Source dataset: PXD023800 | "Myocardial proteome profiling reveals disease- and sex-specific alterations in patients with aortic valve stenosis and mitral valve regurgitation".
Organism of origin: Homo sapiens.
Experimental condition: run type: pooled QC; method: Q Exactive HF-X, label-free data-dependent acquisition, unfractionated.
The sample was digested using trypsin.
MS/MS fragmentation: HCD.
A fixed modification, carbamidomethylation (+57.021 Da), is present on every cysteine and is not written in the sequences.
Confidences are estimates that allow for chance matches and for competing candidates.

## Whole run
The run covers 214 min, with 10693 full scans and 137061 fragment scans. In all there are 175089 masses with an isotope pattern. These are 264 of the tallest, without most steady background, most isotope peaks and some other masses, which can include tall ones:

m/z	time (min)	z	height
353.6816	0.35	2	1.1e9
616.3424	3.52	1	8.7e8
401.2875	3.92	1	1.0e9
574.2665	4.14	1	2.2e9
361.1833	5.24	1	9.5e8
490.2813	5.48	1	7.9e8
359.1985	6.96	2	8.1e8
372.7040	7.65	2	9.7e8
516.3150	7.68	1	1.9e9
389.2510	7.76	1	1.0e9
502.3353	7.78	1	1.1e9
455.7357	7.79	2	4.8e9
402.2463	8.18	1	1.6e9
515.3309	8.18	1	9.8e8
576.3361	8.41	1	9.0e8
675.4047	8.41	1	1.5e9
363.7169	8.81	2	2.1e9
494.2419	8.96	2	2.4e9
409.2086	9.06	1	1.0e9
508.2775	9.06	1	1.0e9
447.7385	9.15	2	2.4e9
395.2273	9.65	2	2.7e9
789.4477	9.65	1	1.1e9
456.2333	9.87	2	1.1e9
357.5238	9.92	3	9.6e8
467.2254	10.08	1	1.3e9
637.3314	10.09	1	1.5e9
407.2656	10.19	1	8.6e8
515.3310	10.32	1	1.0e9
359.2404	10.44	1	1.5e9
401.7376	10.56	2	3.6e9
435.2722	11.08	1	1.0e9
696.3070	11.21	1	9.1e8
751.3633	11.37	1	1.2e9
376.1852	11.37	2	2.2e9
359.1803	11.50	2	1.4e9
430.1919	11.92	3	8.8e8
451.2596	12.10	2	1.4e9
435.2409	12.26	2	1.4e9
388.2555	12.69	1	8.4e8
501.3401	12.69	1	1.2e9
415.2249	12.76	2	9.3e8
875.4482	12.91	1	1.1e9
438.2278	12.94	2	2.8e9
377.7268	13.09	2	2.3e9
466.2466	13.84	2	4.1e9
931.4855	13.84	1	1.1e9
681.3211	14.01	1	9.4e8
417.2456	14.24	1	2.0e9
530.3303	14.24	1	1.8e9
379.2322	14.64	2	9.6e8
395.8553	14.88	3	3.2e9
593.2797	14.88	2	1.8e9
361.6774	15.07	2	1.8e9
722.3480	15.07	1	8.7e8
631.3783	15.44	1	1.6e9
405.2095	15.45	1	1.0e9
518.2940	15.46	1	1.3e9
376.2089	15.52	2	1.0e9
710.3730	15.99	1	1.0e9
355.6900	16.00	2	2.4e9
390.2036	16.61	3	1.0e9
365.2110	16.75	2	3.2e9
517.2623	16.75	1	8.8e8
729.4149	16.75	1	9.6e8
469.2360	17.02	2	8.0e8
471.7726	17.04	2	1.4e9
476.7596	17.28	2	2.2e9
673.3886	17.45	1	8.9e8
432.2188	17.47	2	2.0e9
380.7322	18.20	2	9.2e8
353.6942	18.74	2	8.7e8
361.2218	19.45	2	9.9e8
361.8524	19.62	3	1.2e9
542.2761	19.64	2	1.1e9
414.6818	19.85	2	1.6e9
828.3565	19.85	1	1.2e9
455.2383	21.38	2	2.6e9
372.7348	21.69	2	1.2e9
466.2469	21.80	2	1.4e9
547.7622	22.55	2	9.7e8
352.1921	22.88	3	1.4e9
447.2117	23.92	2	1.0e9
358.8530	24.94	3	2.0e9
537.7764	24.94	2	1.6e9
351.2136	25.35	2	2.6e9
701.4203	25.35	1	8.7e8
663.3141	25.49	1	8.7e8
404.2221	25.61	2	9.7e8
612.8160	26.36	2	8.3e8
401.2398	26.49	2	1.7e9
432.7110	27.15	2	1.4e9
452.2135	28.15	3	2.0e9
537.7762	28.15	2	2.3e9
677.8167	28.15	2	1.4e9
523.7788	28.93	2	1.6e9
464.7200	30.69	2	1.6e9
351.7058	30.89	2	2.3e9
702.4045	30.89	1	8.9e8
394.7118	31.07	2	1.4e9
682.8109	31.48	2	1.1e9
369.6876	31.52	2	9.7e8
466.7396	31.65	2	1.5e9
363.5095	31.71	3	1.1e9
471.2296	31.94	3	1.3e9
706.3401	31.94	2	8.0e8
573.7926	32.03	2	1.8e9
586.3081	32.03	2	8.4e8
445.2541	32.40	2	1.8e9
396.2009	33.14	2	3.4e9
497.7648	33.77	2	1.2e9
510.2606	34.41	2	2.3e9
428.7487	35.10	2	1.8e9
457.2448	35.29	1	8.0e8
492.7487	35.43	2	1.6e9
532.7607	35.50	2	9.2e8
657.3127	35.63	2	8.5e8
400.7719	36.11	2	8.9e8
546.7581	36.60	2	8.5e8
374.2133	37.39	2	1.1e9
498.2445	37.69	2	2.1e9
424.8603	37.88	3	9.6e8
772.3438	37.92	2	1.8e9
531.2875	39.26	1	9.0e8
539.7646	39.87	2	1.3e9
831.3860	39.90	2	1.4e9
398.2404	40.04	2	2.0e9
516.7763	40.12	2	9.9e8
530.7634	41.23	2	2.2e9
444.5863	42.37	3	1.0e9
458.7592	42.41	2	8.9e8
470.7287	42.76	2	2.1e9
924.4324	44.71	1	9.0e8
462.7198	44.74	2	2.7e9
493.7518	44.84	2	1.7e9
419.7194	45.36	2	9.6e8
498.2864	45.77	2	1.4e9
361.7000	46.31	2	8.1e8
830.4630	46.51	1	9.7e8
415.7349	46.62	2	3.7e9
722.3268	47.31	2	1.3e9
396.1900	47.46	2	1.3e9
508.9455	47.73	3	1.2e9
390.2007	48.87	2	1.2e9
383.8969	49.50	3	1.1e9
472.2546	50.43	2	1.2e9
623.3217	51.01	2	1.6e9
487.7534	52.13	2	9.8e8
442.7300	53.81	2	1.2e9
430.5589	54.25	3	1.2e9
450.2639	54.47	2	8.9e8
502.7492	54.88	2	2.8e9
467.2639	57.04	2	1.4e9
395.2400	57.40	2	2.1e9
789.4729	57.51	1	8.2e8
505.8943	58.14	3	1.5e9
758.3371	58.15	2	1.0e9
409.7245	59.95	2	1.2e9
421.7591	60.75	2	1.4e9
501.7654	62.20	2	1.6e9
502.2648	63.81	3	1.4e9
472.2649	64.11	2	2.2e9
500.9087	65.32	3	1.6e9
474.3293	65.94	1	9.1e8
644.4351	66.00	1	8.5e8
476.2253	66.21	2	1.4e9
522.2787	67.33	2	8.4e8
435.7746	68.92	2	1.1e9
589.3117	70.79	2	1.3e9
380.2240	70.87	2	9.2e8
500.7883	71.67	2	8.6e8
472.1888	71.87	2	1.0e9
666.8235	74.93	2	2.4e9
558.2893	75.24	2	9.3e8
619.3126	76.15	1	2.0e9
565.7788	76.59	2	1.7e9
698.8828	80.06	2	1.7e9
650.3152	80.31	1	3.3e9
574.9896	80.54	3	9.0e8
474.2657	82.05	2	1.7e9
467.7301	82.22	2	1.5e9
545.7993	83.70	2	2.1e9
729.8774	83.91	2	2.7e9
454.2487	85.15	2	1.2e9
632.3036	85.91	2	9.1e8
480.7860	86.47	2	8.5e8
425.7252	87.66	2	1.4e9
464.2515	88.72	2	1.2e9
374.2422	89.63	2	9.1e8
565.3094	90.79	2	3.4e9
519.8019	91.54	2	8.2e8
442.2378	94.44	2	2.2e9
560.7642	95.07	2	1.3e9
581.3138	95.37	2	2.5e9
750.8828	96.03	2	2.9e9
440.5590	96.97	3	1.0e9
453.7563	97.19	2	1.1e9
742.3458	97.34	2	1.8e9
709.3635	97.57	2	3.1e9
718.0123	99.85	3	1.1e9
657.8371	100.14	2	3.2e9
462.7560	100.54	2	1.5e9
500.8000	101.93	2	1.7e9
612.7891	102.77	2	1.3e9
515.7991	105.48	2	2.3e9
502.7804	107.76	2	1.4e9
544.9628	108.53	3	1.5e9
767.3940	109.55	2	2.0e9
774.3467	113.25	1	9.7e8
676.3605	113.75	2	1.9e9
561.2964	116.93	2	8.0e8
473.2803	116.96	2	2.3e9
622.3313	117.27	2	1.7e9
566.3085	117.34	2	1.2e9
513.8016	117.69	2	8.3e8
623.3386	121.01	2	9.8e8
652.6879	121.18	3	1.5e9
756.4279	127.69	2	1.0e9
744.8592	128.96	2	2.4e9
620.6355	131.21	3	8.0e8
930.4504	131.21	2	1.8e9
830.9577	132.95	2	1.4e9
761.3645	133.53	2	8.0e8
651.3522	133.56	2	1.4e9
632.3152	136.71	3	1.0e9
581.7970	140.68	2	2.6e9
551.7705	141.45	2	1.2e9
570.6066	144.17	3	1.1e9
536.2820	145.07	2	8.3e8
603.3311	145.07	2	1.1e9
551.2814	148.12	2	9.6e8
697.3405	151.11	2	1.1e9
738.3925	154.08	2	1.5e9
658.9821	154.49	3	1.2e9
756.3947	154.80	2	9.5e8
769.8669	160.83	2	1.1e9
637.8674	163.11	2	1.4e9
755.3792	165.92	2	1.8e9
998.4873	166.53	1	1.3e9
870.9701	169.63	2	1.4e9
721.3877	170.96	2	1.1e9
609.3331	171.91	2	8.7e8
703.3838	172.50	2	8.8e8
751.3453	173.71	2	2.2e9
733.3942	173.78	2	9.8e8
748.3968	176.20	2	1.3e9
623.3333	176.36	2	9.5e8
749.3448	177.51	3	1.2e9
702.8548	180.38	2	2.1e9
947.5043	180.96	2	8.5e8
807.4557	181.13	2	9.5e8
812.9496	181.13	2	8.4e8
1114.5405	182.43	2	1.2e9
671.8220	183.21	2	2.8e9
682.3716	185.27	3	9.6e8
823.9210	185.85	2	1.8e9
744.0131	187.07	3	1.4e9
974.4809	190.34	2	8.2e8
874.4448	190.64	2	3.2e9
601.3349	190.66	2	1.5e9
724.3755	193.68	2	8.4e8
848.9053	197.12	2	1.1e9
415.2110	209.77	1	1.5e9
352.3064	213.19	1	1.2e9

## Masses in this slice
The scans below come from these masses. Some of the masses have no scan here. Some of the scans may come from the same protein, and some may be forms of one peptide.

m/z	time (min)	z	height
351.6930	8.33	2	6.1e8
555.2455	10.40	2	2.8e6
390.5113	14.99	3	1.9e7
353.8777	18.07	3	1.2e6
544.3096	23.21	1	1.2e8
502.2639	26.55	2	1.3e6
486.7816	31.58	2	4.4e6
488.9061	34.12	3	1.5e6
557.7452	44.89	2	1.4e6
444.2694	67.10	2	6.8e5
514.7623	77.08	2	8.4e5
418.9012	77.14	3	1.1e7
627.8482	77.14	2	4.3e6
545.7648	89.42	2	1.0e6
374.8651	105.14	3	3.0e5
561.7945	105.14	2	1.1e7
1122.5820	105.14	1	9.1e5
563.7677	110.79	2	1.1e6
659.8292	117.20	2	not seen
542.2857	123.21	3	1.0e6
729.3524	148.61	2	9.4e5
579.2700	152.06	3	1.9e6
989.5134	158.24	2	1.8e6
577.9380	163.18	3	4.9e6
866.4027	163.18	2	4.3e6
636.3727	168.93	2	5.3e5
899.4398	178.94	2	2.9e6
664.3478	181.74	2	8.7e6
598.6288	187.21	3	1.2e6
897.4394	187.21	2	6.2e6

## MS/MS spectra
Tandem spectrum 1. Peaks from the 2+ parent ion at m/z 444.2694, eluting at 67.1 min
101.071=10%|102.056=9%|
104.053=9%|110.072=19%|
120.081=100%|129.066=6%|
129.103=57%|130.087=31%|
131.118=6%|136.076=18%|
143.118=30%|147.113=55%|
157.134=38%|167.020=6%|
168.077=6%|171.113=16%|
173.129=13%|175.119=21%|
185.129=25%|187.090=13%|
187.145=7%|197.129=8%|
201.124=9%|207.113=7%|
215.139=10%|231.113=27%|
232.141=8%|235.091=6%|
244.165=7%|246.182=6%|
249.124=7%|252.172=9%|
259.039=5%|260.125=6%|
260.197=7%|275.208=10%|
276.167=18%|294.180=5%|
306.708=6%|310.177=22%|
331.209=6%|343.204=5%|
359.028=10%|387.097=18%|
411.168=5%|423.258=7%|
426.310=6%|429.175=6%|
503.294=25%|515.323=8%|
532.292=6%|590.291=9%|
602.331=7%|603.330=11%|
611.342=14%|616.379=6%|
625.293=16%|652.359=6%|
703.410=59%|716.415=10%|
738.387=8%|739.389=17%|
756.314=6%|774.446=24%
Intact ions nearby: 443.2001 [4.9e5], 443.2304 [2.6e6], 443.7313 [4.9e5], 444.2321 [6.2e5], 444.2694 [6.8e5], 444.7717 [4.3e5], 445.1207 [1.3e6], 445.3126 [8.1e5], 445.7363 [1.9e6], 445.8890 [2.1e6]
Candidate sequences: {"LASLSQLR": "probable, 95%", "IASNVQKK": "unlikely, 5%"}
The fragments do not clearly separate these candidates.
Peak annotations for the first candidate: Q immonium (101.071), a2 (157.134), y1 (175.119), b2 (185.129), a3 (244.165), y6-H2O++ (343.204), y4 (503.294), y5 (616.379), y6 (703.410), y7 (774.446)

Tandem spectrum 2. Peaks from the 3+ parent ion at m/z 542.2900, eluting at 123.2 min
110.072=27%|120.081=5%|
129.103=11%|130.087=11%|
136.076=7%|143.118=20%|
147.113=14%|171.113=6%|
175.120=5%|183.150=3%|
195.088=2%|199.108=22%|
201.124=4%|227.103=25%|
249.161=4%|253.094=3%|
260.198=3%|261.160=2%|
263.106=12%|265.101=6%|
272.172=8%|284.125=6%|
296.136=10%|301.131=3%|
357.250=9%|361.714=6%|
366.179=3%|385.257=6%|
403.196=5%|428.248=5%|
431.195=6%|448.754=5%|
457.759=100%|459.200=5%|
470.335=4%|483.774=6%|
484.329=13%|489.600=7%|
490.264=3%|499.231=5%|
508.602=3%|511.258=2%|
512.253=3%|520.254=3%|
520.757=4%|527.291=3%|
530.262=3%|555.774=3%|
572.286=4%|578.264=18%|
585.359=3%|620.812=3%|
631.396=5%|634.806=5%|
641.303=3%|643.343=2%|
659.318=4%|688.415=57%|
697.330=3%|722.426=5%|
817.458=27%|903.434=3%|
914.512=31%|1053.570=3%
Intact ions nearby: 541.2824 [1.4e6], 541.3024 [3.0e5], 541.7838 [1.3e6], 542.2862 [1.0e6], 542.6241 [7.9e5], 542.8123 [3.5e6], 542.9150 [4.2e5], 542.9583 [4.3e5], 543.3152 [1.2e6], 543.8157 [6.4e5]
Candidate sequences: {"TGHYISPFHDIPLK": "confident, 99%"}
Peak annotations: H immonium (110.072), F immonium (120.081), y1-H2O (129.103), y1-NH3 (130.087), Y immonium (136.076), y1 (147.113), y2 (260.198), b3 (296.136), y3 (357.250), y6++ (361.714), int HDI (366.179), b4 (459.200), y4 (470.335), y8++ (483.774), y12+++ (489.600), y13+++ (508.602), b9++ (520.757), y9++ (527.291), b5 (572.286), b10++ (578.264), y5 (585.359), b11++ (634.806), b6-H2O (641.303), b6 (659.318), y6 (722.426), b8 (903.434), y9 (1053.570)

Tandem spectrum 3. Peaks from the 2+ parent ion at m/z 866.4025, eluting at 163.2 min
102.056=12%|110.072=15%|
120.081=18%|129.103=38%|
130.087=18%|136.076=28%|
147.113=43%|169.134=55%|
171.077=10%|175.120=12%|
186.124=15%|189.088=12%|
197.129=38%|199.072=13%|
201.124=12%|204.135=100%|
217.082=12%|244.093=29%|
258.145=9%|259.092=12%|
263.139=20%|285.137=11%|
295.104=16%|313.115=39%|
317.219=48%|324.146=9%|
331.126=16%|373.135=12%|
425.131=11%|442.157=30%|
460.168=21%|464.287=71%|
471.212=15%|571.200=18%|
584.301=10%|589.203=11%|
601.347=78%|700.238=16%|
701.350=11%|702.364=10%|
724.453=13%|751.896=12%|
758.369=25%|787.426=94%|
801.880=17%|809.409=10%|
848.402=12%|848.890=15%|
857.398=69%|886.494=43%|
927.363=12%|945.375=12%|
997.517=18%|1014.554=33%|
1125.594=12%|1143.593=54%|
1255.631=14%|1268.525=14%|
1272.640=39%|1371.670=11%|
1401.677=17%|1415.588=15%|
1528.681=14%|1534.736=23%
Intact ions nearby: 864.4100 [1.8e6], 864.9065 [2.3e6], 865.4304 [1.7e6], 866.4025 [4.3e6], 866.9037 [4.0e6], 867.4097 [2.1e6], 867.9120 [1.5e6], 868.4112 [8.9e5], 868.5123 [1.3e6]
Candidate sequences: {"ESNEEEQVWHFLGK": "confident, 99%"}
Peak annotations: a1 (102.056), H immonium (110.072), F immonium (120.081), y1-H2O (129.103), y1-NH3 (130.087), y1 (147.113), y2-H2O (186.124), a2 (189.088), b2-H2O (199.072), y2 (204.135), b2 (217.082), int NE (244.093), int EE (259.092), int HF (285.137), b3-H2O (313.115), y3 (317.219), int WH (324.146), b3 (331.126), int NEE (373.135), b4-H2O (442.157), b4 (460.168), y4 (464.287), int WHF (471.212), b5-H2O (571.200), int WHFL (584.301), y5 (601.347), b6-H2O (700.238), y11++ (701.350), y12++ (758.369), y6 (787.426), y13++ (801.880), precursor-H2O++ (857.398), y7 (886.494), b8-H2O (927.363), b8 (945.375), y8-NH3 (997.517), y8 (1014.554), y9-H2O (1125.594), y9 (1143.593), b10 (1268.525), y10 (1272.640), y11 (1401.677), b11 (1415.588), b12 (1528.681)

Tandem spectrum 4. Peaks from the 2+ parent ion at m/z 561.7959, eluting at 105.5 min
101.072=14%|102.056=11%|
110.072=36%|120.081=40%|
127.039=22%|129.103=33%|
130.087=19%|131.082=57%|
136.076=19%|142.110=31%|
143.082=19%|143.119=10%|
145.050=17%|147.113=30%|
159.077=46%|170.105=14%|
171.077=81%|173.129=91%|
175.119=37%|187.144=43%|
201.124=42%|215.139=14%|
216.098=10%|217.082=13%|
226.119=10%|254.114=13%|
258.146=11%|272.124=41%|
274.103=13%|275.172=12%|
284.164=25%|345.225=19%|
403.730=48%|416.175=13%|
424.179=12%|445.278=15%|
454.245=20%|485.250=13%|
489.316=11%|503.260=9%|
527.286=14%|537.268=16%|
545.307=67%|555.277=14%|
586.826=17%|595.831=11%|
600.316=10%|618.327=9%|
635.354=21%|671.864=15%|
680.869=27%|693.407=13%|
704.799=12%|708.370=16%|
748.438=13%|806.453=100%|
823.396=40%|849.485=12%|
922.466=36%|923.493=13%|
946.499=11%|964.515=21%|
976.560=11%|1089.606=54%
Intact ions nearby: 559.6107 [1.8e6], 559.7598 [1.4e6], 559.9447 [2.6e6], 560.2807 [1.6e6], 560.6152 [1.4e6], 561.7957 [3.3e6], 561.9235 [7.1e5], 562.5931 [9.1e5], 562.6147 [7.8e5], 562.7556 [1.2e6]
Candidate sequences: {"SLVDEQLYR": "confident, 98%"}
Peak annotations: Q immonium (101.072), E immonium (102.056), Y immonium (136.076), a2 (173.129), y1 (175.119), b2 (201.124), y5 (708.370), y6 (823.396), y7 (922.466)

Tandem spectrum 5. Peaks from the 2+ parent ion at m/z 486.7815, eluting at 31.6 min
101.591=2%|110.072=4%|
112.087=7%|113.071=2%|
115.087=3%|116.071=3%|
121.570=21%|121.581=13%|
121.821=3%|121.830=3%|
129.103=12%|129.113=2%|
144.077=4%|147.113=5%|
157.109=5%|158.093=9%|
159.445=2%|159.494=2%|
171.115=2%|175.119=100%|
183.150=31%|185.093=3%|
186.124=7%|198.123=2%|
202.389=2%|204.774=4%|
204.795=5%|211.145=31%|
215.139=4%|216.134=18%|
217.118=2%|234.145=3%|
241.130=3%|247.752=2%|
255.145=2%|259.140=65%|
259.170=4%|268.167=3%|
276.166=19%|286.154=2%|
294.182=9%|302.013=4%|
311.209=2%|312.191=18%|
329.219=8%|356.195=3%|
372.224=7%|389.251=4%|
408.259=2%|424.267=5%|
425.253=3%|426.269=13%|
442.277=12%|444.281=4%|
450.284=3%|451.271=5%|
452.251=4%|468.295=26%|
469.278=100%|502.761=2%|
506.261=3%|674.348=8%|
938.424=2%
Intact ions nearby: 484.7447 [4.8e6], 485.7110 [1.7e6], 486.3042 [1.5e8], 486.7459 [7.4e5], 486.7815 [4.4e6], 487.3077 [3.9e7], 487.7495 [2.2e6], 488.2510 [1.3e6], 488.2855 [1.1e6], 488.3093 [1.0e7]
Candidate sequences: no peptide assigned

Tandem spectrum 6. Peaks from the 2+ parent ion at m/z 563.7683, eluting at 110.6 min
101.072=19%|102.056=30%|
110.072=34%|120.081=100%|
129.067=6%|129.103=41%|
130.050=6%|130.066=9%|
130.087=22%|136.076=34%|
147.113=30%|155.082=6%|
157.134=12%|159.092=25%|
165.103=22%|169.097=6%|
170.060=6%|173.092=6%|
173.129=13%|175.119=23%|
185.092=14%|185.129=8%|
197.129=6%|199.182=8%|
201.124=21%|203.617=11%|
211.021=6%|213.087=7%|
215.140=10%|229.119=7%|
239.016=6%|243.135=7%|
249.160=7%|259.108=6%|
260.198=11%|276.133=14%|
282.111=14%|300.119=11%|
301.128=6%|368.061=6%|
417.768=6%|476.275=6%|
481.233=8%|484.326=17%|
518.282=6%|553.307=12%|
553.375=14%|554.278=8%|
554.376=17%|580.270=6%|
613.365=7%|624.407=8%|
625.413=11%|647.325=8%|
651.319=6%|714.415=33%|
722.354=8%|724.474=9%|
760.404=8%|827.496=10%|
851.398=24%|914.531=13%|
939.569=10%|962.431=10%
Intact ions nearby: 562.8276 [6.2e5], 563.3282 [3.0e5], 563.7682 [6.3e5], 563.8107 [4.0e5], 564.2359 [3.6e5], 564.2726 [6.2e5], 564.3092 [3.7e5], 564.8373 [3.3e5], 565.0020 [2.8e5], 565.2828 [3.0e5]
Candidate sequences: {"FQEAMEMLK": "confident, 99%"}
Peak annotations: Q immonium (101.072), E immonium (102.056), F immonium (120.081), y1-H2O (129.103), y1-NH3 (130.087), y1 (147.113), b2-NH3 (259.108), y2 (260.198), b2 (276.133), y8-H2O++ (481.233), y5 (651.319), y6 (722.354), y7 (851.398), y8-NH3 (962.431)

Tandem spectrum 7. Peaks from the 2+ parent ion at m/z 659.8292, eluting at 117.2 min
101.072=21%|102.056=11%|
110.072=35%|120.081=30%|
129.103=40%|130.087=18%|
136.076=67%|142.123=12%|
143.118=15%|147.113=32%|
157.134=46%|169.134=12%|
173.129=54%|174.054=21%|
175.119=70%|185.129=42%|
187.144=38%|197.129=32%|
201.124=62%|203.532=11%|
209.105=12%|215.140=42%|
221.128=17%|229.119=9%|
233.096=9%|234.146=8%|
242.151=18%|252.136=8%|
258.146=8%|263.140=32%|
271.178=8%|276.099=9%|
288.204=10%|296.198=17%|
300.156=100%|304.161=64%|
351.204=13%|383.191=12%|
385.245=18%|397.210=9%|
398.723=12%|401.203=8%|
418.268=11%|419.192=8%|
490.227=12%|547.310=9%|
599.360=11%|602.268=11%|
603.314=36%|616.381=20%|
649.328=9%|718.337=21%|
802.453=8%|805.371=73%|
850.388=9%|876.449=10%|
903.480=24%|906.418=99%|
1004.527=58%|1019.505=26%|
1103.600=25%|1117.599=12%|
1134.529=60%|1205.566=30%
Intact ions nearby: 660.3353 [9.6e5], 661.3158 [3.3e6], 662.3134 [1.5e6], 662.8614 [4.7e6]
Candidate sequences: {"IADLTSDLADER": "confident, 99%"}
Peak annotations: E immonium (102.056), a2 (157.134), y1 (175.119), b2 (185.129), int LT-CO (187.144), int LT-H2O (197.129), int DL-CO (201.124), int LT (215.140), int DL (229.119), b3 (300.156), y2 (304.161), int ADLT (401.203), y3 (419.192), y4 (490.227), y5 (603.314), y6 (718.337), y7 (805.371), y8 (906.418), y9 (1019.505), y10 (1134.529), y11 (1205.566)

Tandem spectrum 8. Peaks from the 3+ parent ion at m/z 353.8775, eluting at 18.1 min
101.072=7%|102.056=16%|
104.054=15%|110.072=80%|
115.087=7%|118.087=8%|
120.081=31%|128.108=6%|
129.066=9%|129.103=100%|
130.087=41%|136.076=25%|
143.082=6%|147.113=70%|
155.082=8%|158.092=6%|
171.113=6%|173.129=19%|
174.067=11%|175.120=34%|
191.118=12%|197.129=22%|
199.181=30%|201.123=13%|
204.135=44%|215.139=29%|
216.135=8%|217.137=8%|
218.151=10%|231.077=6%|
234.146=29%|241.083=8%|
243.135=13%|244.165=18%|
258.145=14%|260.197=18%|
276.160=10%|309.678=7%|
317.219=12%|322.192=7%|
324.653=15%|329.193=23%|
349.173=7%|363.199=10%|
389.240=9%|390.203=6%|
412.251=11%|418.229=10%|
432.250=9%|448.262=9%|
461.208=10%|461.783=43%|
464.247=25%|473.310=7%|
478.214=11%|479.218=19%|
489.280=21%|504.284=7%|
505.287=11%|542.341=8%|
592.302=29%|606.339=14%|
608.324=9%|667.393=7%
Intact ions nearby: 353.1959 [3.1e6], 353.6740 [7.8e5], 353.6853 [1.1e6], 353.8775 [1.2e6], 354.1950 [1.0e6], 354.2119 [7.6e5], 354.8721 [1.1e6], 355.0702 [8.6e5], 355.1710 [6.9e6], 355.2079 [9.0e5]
Candidate sequences: {"HVRPQIPGR": "confident, 99%"}
Peak annotations: Q immonium (101.072), H immonium (110.072), y1-NH3 (158.092), y1 (175.120), b5++ (309.678), y3 (329.193), y7++ (412.251), y8++ (461.783), y6 (667.393)

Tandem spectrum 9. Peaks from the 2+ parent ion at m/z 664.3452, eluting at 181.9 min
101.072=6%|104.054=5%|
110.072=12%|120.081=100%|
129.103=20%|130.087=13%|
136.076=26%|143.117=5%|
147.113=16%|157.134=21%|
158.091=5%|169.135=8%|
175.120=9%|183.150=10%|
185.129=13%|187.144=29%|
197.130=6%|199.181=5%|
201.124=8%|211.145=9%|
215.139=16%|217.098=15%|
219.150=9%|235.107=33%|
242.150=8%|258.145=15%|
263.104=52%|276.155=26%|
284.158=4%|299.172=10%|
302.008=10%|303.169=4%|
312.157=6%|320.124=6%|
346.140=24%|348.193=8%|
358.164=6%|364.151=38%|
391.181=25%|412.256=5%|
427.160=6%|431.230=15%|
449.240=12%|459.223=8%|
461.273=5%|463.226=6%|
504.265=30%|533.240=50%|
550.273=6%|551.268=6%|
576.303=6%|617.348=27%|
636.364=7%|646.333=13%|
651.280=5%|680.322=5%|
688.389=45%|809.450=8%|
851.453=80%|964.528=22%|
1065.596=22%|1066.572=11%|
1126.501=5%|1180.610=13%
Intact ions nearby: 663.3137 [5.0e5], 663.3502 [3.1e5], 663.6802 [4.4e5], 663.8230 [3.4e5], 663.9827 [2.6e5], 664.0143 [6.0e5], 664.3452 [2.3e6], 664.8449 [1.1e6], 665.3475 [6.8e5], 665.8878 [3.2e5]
Candidate sequences: {"FDTLYAILDEK": "confident, 99%"}
Peak annotations: F immonium (120.081), y1-H2O (129.103), y1-NH3 (130.087), Y immonium (136.076), y1 (147.113), int AI-CO (157.134), int AI (185.129), int TL-CO (187.144), int TL-H2O (197.130), int TL (215.139), a2 (235.107), y2-H2O (258.145), b2 (263.104), y2 (276.155), b3-H2O (346.140), int LYA (348.193), int LDE (358.164), b3 (364.151), y3 (391.181), int TLYA (449.240), b4-H2O (459.223), int LYAI (461.273), y4 (504.265), y5 (617.348), y6 (688.389), y7 (851.453), y8 (964.528), y9 (1065.596), y10 (1180.610)

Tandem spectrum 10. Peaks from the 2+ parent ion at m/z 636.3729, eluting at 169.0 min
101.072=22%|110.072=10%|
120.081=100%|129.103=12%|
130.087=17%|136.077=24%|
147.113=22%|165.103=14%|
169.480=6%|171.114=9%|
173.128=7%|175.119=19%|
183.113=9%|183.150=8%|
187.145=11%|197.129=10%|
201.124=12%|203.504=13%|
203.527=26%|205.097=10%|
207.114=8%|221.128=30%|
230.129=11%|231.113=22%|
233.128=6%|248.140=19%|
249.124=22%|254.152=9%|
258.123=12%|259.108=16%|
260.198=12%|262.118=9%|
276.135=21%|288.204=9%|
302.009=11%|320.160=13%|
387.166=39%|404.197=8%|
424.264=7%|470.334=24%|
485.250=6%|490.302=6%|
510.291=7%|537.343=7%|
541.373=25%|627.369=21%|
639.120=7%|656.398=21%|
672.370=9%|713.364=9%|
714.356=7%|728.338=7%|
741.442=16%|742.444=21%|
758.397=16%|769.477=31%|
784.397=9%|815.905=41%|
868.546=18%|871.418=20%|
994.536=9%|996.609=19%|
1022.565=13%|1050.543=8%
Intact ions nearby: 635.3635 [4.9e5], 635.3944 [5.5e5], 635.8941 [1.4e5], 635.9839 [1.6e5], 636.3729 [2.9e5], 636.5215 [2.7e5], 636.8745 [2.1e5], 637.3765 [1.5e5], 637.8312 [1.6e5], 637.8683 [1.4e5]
Candidate sequences: {"QFQVLDAPLLK": "confident, 99%"}
Peak annotations: a1 (101.072), F immonium (120.081), y1-H2O (129.103), y1-NH3 (130.087), y1 (147.113), a2 (248.140), b2-H2O (258.123), b2-NH3 (259.108), y2 (260.198), b2 (276.135), b3-NH3 (387.166), b3 (404.197), y4 (470.334), b4-H2O (485.250), y9-NH3++ (490.302), y5 (541.373), precursor-H2O++ (627.369), y6 (656.398), b6-H2O (713.364), b6-NH3 (714.356), y7 (769.477), b7-H2O (784.397), y8 (868.546), b9-H2O (994.536), y9 (996.609)

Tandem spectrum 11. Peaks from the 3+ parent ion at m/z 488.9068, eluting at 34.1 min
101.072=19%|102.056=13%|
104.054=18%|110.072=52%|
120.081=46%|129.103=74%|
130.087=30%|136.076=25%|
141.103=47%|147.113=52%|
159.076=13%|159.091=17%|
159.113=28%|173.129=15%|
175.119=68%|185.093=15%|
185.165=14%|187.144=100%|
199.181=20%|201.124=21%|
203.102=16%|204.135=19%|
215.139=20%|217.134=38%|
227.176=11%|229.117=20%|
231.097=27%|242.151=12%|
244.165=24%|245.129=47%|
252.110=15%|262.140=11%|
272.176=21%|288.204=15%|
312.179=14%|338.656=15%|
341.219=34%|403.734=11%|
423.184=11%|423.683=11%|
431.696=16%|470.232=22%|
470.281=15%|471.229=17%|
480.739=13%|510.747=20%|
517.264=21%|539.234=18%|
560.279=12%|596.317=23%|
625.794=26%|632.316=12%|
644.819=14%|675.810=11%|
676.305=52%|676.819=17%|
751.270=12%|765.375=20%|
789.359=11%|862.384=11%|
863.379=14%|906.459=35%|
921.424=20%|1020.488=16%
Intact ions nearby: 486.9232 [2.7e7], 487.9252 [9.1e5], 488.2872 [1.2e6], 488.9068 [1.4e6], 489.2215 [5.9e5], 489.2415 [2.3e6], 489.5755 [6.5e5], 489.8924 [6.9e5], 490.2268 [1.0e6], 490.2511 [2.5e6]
Candidate sequences: {"TITEVDEEHVHR": "probable, 90%"}
Peak annotations: E immonium (102.056), H immonium (110.072), y1 (175.119), a2 (187.144), b2 (215.139), y2 (312.179), y8++ (510.747), y10++ (625.794), y6-NH3 (789.359), y7 (921.424), y8 (1020.488)

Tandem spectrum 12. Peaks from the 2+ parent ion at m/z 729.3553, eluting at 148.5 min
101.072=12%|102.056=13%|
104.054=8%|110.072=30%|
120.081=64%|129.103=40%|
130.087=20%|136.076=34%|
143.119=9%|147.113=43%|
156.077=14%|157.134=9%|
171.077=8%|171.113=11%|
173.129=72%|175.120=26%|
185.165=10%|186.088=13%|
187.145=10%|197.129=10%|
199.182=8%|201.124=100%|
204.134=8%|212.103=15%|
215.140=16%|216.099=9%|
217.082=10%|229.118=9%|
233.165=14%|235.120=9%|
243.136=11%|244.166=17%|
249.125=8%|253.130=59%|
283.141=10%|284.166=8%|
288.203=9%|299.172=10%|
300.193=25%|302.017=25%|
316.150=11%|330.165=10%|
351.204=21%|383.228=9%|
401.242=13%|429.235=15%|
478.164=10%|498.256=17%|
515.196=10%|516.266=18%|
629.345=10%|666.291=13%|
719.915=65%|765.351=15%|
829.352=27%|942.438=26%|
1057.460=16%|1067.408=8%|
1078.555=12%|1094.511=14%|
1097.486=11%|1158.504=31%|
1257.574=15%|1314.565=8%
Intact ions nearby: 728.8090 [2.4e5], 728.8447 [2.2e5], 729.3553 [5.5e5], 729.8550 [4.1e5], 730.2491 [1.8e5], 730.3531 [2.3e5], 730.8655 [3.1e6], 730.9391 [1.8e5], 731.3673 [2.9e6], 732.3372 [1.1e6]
Candidate sequences: {"SIVTDLVSQM(+15.99)DPH": "confident, 99%"}
Peak annotations: Q immonium (101.072), M immonium (104.054), H immonium (110.072), y1 (156.077), a2 (173.129), b2 (201.124), int SQ (216.099), int TD (217.082), int DL (229.118), y2-H2O (235.120), y2 (253.130), b3 (300.193), int VTD (316.150), int TDL (330.165), b4-H2O (383.228), b4 (401.242), int IVTD (429.235), int SQM(+15.99)D (478.164), b5-H2O (498.256), y4 (515.196), b5 (516.266), b6 (629.345), y7-CH4SO (765.351), y7 (829.352), y8 (942.438), y9 (1057.460), y10-CH4SO (1094.511), y10 (1158.504), y11 (1257.574)

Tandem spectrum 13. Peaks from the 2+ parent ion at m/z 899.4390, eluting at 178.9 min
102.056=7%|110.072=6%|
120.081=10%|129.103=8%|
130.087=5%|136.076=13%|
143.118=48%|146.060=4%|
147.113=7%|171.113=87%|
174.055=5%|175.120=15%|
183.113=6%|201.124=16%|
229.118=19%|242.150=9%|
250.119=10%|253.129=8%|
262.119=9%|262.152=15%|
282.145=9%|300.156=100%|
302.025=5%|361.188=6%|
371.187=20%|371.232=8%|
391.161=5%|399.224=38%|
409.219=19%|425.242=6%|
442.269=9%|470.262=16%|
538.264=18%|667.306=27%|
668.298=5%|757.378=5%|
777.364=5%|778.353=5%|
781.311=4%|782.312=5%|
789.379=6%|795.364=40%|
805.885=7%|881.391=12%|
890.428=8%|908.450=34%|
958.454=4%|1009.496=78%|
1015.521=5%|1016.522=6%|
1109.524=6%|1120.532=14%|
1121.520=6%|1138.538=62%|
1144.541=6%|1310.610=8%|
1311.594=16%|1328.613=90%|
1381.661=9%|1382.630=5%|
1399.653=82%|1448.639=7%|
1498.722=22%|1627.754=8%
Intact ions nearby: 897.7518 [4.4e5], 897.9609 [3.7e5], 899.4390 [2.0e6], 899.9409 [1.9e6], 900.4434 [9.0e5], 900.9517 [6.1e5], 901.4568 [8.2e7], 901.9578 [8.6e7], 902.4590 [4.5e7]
Candidate sequences: {"AVEVAW(+3.99)ETLQEEFSR": "probable, 90%"}
Peak annotations: E immonium (102.056), F immonium (120.081), a2 (143.118), b2 (171.113), y1 (175.120), int VE-CO (201.124), int VE (229.118), int LQ (242.150), int AW(+3.99) (262.119), y2 (262.152), b3-H2O (282.145), b3 (300.156), int VAW(+3.99) (361.188), a4 (371.232), int AW(+3.99)E (391.161), b4 (399.224), y3 (409.219), a5 (442.269), b5 (470.262), y4 (538.264), y5 (667.306), b7 (789.379), y6 (795.364), b8 (890.428), y7 (908.450), y8 (1009.496), y9-H2O (1120.532), y9-NH3 (1121.520), y9 (1138.538), y10-H2O (1310.610), y10-NH3 (1311.594), y10 (1328.613), y11-NH3 (1382.630), y11 (1399.653), y12 (1498.722), y13 (1627.754)

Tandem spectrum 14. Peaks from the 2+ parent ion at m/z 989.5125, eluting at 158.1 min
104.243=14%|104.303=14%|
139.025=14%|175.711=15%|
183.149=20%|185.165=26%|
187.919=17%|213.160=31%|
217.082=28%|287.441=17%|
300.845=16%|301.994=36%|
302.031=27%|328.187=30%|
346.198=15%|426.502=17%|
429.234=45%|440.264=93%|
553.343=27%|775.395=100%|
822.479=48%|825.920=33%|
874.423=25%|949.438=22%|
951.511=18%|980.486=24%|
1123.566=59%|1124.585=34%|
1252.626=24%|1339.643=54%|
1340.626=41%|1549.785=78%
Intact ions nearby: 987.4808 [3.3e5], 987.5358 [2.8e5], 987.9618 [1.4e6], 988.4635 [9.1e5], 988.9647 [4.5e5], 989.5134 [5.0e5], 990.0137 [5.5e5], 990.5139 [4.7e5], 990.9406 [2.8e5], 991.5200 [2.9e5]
Candidate sequences: {"VLDTPLSEGDEPATLPAPR": "confident, 99%"}
Peak annotations: a2 (185.165), b2 (213.160), int DT (217.082), b3 (328.187), b4 (429.234), y4 (440.264), y5 (553.343), y15++ (775.395), y8 (822.479), y16++ (825.920), y17-H2O++ (874.423), y9 (951.511), precursor-H2O++ (980.486), y11 (1123.566), y12 (1252.626), y13 (1339.643), y15 (1549.785)

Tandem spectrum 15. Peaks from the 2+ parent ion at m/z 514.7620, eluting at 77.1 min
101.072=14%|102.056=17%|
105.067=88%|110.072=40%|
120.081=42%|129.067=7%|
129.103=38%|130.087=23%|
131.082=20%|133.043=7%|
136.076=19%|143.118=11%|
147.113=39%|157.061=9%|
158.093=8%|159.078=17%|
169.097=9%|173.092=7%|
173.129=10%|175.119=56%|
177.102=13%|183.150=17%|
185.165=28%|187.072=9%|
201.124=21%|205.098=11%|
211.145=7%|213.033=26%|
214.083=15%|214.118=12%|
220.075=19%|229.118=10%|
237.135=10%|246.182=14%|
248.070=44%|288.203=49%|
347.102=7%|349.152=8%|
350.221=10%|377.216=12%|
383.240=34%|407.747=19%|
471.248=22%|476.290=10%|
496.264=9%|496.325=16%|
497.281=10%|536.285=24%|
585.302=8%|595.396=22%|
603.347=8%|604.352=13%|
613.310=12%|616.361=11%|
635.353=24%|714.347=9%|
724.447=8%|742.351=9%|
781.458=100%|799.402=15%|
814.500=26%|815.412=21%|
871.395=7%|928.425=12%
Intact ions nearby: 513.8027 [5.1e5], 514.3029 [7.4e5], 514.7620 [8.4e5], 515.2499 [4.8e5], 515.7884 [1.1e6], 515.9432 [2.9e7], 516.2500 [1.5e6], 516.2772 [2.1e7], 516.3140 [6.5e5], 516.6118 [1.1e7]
Candidate sequences: {"SCGEVIHVK": "confident, 99%"}
Peak annotations: E immonium (102.056), H immonium (110.072), y1-H2O (129.103), y1-NH3 (130.087), C(cam) immonium (133.043), y1 (147.113), a2 (220.075), y2 (246.182), b2 (248.070), int CGE (347.102), int VIH (350.221), y3 (383.240), y8++ (471.248), y4 (496.325), y5 (595.396), y7 (781.458)

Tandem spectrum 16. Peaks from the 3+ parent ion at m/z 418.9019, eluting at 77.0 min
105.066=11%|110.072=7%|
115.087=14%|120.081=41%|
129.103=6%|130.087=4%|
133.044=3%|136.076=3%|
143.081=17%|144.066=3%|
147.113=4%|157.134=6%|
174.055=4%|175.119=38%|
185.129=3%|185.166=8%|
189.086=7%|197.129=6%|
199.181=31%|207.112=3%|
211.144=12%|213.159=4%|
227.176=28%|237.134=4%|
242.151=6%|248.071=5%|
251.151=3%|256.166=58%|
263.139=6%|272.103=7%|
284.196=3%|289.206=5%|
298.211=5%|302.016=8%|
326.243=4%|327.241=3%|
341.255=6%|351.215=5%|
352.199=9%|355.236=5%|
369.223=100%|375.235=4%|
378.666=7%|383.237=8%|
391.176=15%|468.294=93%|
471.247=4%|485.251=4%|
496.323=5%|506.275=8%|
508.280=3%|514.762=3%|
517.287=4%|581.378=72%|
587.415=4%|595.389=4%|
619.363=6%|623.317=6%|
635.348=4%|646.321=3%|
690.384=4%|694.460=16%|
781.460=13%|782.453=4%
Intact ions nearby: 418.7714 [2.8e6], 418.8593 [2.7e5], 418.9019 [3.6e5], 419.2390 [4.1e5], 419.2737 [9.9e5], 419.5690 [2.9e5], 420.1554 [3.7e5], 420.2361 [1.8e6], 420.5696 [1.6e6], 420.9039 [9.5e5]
Against scan 15, this peptide measures about 226.17 Da heavier. Recurring here: scan 15's y1, y3, y4, y5, y7 and y8++.
Candidate sequences: {"ILSCGEVIHVK": "probable, 90%"}
Peak annotations: H immonium (110.072), y1-H2O (129.103), y1-NH3 (130.087), C(cam) immonium (133.044), y1 (147.113), a2 (199.181), b2 (227.176), y3 (383.237), y8++ (471.247), y4 (496.323), y9++ (514.762), y5 (595.389), y7 (781.460)
Likely also present: AALLVPPR, charge 2, m/z 418.77; its peaks: b2 (143.081), y1 (175.119), b3 (256.166), y3 (369.223), y4 (468.294), y5 (581.378), y6 (694.460)

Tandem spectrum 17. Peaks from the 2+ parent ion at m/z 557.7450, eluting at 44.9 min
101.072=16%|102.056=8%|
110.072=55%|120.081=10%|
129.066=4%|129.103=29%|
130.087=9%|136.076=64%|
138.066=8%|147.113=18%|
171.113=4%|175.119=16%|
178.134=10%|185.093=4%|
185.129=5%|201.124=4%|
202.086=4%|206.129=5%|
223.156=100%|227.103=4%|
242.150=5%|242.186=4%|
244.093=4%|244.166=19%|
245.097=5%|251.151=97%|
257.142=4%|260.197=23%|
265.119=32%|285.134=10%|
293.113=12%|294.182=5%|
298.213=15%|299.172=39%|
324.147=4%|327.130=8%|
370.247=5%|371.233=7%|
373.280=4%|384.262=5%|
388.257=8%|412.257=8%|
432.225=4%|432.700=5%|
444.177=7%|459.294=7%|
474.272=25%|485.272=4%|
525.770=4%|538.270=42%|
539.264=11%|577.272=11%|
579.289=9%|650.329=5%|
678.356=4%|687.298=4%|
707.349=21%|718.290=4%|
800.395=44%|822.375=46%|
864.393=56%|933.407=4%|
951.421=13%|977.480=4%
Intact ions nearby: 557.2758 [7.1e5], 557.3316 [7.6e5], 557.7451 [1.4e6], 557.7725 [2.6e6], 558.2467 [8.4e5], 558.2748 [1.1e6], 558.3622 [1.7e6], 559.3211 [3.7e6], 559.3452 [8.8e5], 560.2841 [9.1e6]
Candidate sequences: {"YEENFQER": "likely, 70%", "another sequence or form": "unlikely, 30%"}
Peak annotations: Q immonium (101.072), E immonium (102.056), F immonium (120.081), Y immonium (136.076), y1 (175.119), a2 (265.119), b2 (293.113), y3 (432.225), y4 (579.289), y6 (822.375), y7-H2O (933.407), y7 (951.421)

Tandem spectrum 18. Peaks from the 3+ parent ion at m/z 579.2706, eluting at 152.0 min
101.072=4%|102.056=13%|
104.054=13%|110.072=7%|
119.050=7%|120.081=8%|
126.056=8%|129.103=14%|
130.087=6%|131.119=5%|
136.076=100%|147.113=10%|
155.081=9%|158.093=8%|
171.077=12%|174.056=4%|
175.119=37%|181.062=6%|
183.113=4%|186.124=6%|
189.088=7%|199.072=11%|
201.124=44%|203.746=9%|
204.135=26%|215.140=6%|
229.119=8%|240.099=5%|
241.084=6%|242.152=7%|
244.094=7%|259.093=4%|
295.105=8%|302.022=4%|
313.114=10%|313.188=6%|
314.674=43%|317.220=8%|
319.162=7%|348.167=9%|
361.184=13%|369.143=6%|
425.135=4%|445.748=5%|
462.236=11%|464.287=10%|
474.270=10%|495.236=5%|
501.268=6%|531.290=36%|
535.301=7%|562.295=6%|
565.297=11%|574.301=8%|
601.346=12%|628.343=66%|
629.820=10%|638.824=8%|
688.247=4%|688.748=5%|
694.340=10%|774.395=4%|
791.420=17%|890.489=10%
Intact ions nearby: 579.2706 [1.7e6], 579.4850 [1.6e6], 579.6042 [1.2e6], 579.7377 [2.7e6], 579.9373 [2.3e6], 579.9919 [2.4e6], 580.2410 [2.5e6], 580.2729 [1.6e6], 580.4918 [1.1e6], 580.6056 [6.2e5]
Compared with scan 3, this peptide measures about 4.00 Da heavier. Shared peaks include scan 3's y1, y2, y3, y4 and y5. Moved by the same mass: that scan's y6 to 791.420, y7 to 890.489.
Candidate sequences: {"ESNEEEQVW(+3.99)HFLGK": "probable, 90%"}
Peak annotations: Q immonium (101.072), a1 (102.056), H immonium (110.072), F immonium (120.081), y1-H2O (129.103), y1-NH3 (130.087), y1 (147.113), y2-H2O (186.124), a2 (189.088), b2-H2O (199.072), y2 (204.135), b3-H2O (313.114), y3 (317.220), y7++ (445.748), y4 (464.287), y8-NH3++ (501.268), y9-H2O++ (565.297), y9++ (574.301), y5 (601.346), y10-H2O++ (629.820), y10++ (638.824), y11-H2O++ (694.340), y6-NH3 (774.395), y6 (791.420), y7 (890.489)

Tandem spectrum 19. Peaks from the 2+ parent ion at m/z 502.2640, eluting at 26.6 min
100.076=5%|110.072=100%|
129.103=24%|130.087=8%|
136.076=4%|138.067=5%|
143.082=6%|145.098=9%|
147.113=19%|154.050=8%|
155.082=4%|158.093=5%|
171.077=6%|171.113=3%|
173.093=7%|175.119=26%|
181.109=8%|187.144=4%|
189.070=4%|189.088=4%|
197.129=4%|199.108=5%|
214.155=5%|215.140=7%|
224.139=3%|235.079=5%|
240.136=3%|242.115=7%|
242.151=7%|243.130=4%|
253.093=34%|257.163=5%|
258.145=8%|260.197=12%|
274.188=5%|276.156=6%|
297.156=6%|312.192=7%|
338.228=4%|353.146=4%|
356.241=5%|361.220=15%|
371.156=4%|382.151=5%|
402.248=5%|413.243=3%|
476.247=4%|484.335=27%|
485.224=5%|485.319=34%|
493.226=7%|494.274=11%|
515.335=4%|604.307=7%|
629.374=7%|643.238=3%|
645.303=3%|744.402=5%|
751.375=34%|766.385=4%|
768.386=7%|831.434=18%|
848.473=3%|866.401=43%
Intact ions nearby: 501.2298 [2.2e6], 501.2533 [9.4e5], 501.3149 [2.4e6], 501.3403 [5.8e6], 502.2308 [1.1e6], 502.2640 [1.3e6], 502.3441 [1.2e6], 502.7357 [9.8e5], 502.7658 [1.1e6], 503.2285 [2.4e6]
Candidate sequences: {"ATSDNLQVR": "confident, 99%"}
Peak annotations: a2 (145.098), b2-H2O (155.082), y1-NH3 (158.093), b2 (173.093), y1 (175.119), b3-H2O (242.115), y2-NH3 (257.163), y2 (274.188), y3 (402.248), y4 (515.335), y5 (629.374), y6 (744.402), y7 (831.434)
Likely also present: HDFQDSVR, charge 2, m/z 502.23; its peaks: b2 (253.093), y3 (361.220), y4 (476.247), y5 (604.307), y6 (751.375), y7 (866.401)

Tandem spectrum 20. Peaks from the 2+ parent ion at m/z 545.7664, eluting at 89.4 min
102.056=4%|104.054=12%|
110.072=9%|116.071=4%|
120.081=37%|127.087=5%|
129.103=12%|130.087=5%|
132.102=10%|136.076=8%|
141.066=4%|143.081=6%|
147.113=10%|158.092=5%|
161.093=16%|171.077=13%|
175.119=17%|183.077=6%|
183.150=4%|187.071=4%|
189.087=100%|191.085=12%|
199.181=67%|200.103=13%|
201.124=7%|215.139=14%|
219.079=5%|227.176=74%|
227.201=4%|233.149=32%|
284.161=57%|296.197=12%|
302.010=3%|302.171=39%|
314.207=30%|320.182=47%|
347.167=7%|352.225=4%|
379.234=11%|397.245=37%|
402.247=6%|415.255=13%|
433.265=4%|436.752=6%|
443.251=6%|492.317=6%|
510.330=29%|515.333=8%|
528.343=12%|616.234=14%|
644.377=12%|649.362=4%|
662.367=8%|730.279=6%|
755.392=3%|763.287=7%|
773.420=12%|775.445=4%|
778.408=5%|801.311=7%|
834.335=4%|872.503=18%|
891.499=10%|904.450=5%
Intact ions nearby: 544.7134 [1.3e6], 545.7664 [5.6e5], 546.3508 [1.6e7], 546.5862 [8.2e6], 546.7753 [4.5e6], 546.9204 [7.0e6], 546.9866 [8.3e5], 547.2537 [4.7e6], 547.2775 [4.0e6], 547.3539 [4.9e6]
Candidate sequences: {"ADMEELVQR": "probable, 90%"}
Peak annotations: E immonium (102.056), M immonium (104.054), y1-NH3 (158.092), y1 (175.119), b2 (187.071), y3 (402.247), y4 (515.333), y5 (644.377), y6-H2O (755.392), y6 (773.420), y7 (904.450)

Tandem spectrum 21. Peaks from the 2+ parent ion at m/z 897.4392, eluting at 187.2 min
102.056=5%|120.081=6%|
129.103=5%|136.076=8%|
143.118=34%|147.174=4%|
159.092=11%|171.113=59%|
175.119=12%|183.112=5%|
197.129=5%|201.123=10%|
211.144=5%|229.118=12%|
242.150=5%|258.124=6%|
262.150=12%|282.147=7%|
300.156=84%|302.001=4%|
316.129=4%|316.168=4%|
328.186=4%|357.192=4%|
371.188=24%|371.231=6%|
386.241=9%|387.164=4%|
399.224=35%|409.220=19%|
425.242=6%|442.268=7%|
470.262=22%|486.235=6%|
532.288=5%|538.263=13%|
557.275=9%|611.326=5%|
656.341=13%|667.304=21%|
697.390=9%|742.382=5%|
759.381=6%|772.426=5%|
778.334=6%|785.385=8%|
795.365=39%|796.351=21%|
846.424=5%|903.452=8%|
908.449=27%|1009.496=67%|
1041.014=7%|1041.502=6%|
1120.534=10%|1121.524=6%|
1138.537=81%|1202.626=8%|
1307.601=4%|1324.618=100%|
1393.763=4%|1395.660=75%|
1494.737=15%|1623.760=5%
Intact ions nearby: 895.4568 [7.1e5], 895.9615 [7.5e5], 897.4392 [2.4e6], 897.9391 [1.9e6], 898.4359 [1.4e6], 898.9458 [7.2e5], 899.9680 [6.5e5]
Relative to scan 13, this peptide measures about 4.00 Da lighter. Recurring here: scan 13's y2, y3, y4, y5, y6, y7, y8 and y9. Shifted by that mass: scan 13's b7 to 785.385, y10 to 1324.618, y11 to 1395.660, y12 to 1494.737, y13 to 1623.760.
Candidate sequences: {"AVEVAWETLQEEFSR": "confident, 99%"}
Peak annotations: E immonium (102.056), F immonium (120.081), a2 (143.118), W immonium (159.092), b2 (171.113), y1 (175.119), int VE-CO (201.123), int VE (229.118), int LQ (242.150), int AW (258.124), y2 (262.150), b3-H2O (282.147), b3 (300.156), int WE (316.129), int VEV (328.186), int VAW (357.192), a4 (371.231), int AWE (387.164), b4 (399.224), y3 (409.220), a5 (442.268), b5 (470.262), int EVAW (486.235), y4 (538.263), b6 (656.341), y5 (667.304), y6-NH3 (778.334), b7 (785.385), y6 (795.365), y7 (908.449), y8 (1009.496), y9-H2O (1120.534), y9 (1138.537), y10-NH3 (1307.601), y10 (1324.618), y11 (1395.660), y12 (1494.737), y13 (1623.760)

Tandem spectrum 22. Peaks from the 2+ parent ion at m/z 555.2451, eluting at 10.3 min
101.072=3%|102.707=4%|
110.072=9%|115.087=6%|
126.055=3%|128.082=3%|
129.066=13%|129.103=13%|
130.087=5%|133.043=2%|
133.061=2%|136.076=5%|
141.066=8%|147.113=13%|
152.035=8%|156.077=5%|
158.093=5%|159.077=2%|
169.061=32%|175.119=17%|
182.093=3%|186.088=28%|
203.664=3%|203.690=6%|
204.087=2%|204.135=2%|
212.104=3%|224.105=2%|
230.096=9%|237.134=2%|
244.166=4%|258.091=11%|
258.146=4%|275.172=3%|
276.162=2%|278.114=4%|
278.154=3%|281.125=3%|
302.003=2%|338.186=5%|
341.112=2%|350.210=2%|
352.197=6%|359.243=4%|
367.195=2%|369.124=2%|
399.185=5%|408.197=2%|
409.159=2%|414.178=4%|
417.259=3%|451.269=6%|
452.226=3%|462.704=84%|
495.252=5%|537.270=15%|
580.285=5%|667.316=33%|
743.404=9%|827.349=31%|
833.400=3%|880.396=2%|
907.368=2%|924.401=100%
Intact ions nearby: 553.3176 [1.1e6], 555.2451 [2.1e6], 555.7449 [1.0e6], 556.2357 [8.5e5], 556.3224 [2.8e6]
Candidate sequences: {"GQPCSQNYR": "confident, 99%"}
Peak annotations: Q immonium (101.072), C(cam) immonium (133.043), Y immonium (136.076), a2 (158.093), b2-NH3 (169.061), y1 (175.119), b2 (186.088), int PC-CO (230.096), int PC (258.091), int NY (278.114), y2 (338.186), y6++ (414.178), y3 (452.226), y7++ (462.704), y4 (580.285), y5 (667.316), y6 (827.349), y7-NH3 (907.368), y7 (924.401)

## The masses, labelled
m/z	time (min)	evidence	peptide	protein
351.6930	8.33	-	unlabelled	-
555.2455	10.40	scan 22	GQPCSQNYR	PPA2
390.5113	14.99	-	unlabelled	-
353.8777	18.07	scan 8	HVRPQIPGR	MYO18B
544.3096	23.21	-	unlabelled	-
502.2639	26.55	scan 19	ATSDNLQVR	SCN5A
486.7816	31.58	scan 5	unlabelled	-
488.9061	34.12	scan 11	TITEVDEEHVHR	MYO18B
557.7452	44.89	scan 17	YEENFQER (uncertain)	ALPK2, if the peptide is right
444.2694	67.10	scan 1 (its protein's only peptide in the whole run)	LASLSQLR	LSMEM2 (rests on one peptide)
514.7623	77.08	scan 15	SCGEVIHVK	PPA2
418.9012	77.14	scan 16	ILSCGEVIHVK	PPA2
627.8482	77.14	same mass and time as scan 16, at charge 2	ILSCGEVIHVK	PPA2
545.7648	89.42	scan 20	ADMEELVQR	MYO18B
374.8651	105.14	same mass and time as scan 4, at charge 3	SLVDEQLYR	MYO18B
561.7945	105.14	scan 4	SLVDEQLYR	MYO18B
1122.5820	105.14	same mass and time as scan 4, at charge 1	SLVDEQLYR	MYO18B
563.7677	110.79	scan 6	FQEAMEMLK	SCN5A
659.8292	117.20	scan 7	IADLTSDLADER	MYO18B
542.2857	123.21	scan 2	TGHYISPFHDIPLK	PPA2
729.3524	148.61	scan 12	SIVTDLVSQM(+15.99)DPH	OPA1
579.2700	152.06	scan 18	ESNEEEQVW(+3.99)HFLGK	PPA2
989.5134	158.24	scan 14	VLDTPLSEGDEPATLPAPR	SPTB
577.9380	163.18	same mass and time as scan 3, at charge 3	ESNEEEQVWHFLGK	PPA2
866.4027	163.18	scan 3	ESNEEEQVWHFLGK	PPA2
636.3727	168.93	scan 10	QFQVLDAPLLK	MYO18B
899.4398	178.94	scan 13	AVEVAW(+3.99)ETLQEEFSR	OPA1
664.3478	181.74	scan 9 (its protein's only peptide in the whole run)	FDTLYAILDEK	TRIM63 (rests on one peptide)
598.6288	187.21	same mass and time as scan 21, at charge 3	AVEVAWETLQEEFSR	OPA1
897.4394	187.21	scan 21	AVEVAWETLQEEFSR	OPA1

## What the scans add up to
- Scans 2, 3, 15, 16, 18 and 22: 5 peptides of Inorganic pyrophosphatase 2, mitochondrial (PPA2, Q9H2U2). These scans cover residues 41-49, 56-69, 177-187 and 321-334 of its 334 residues.
- Scans 4, 7, 8, 10, 11 and 20: 6 peptides of Unconventional myosin-XVIIIb (MYO18B, Q8IUG5). These scans cover residues 308-316, 553-564, 1272-1282, 1439-1450, 1876-1884 and 2033-2041 of its 2567 residues.
- Scans 6 and 19: 2 peptides of Sodium channel protein type 5 subunit alpha (SCN5A, Q14524). These scans cover residues 434-442 and 1983-1991 of its 2016 residues.
- Scans 12, 13 and 21: 2 peptides of Dynamin-like GTPase OPA1, mitochondrial (OPA1, O60313). These scans cover residues 446-458 and 669-683 of its 960 residues.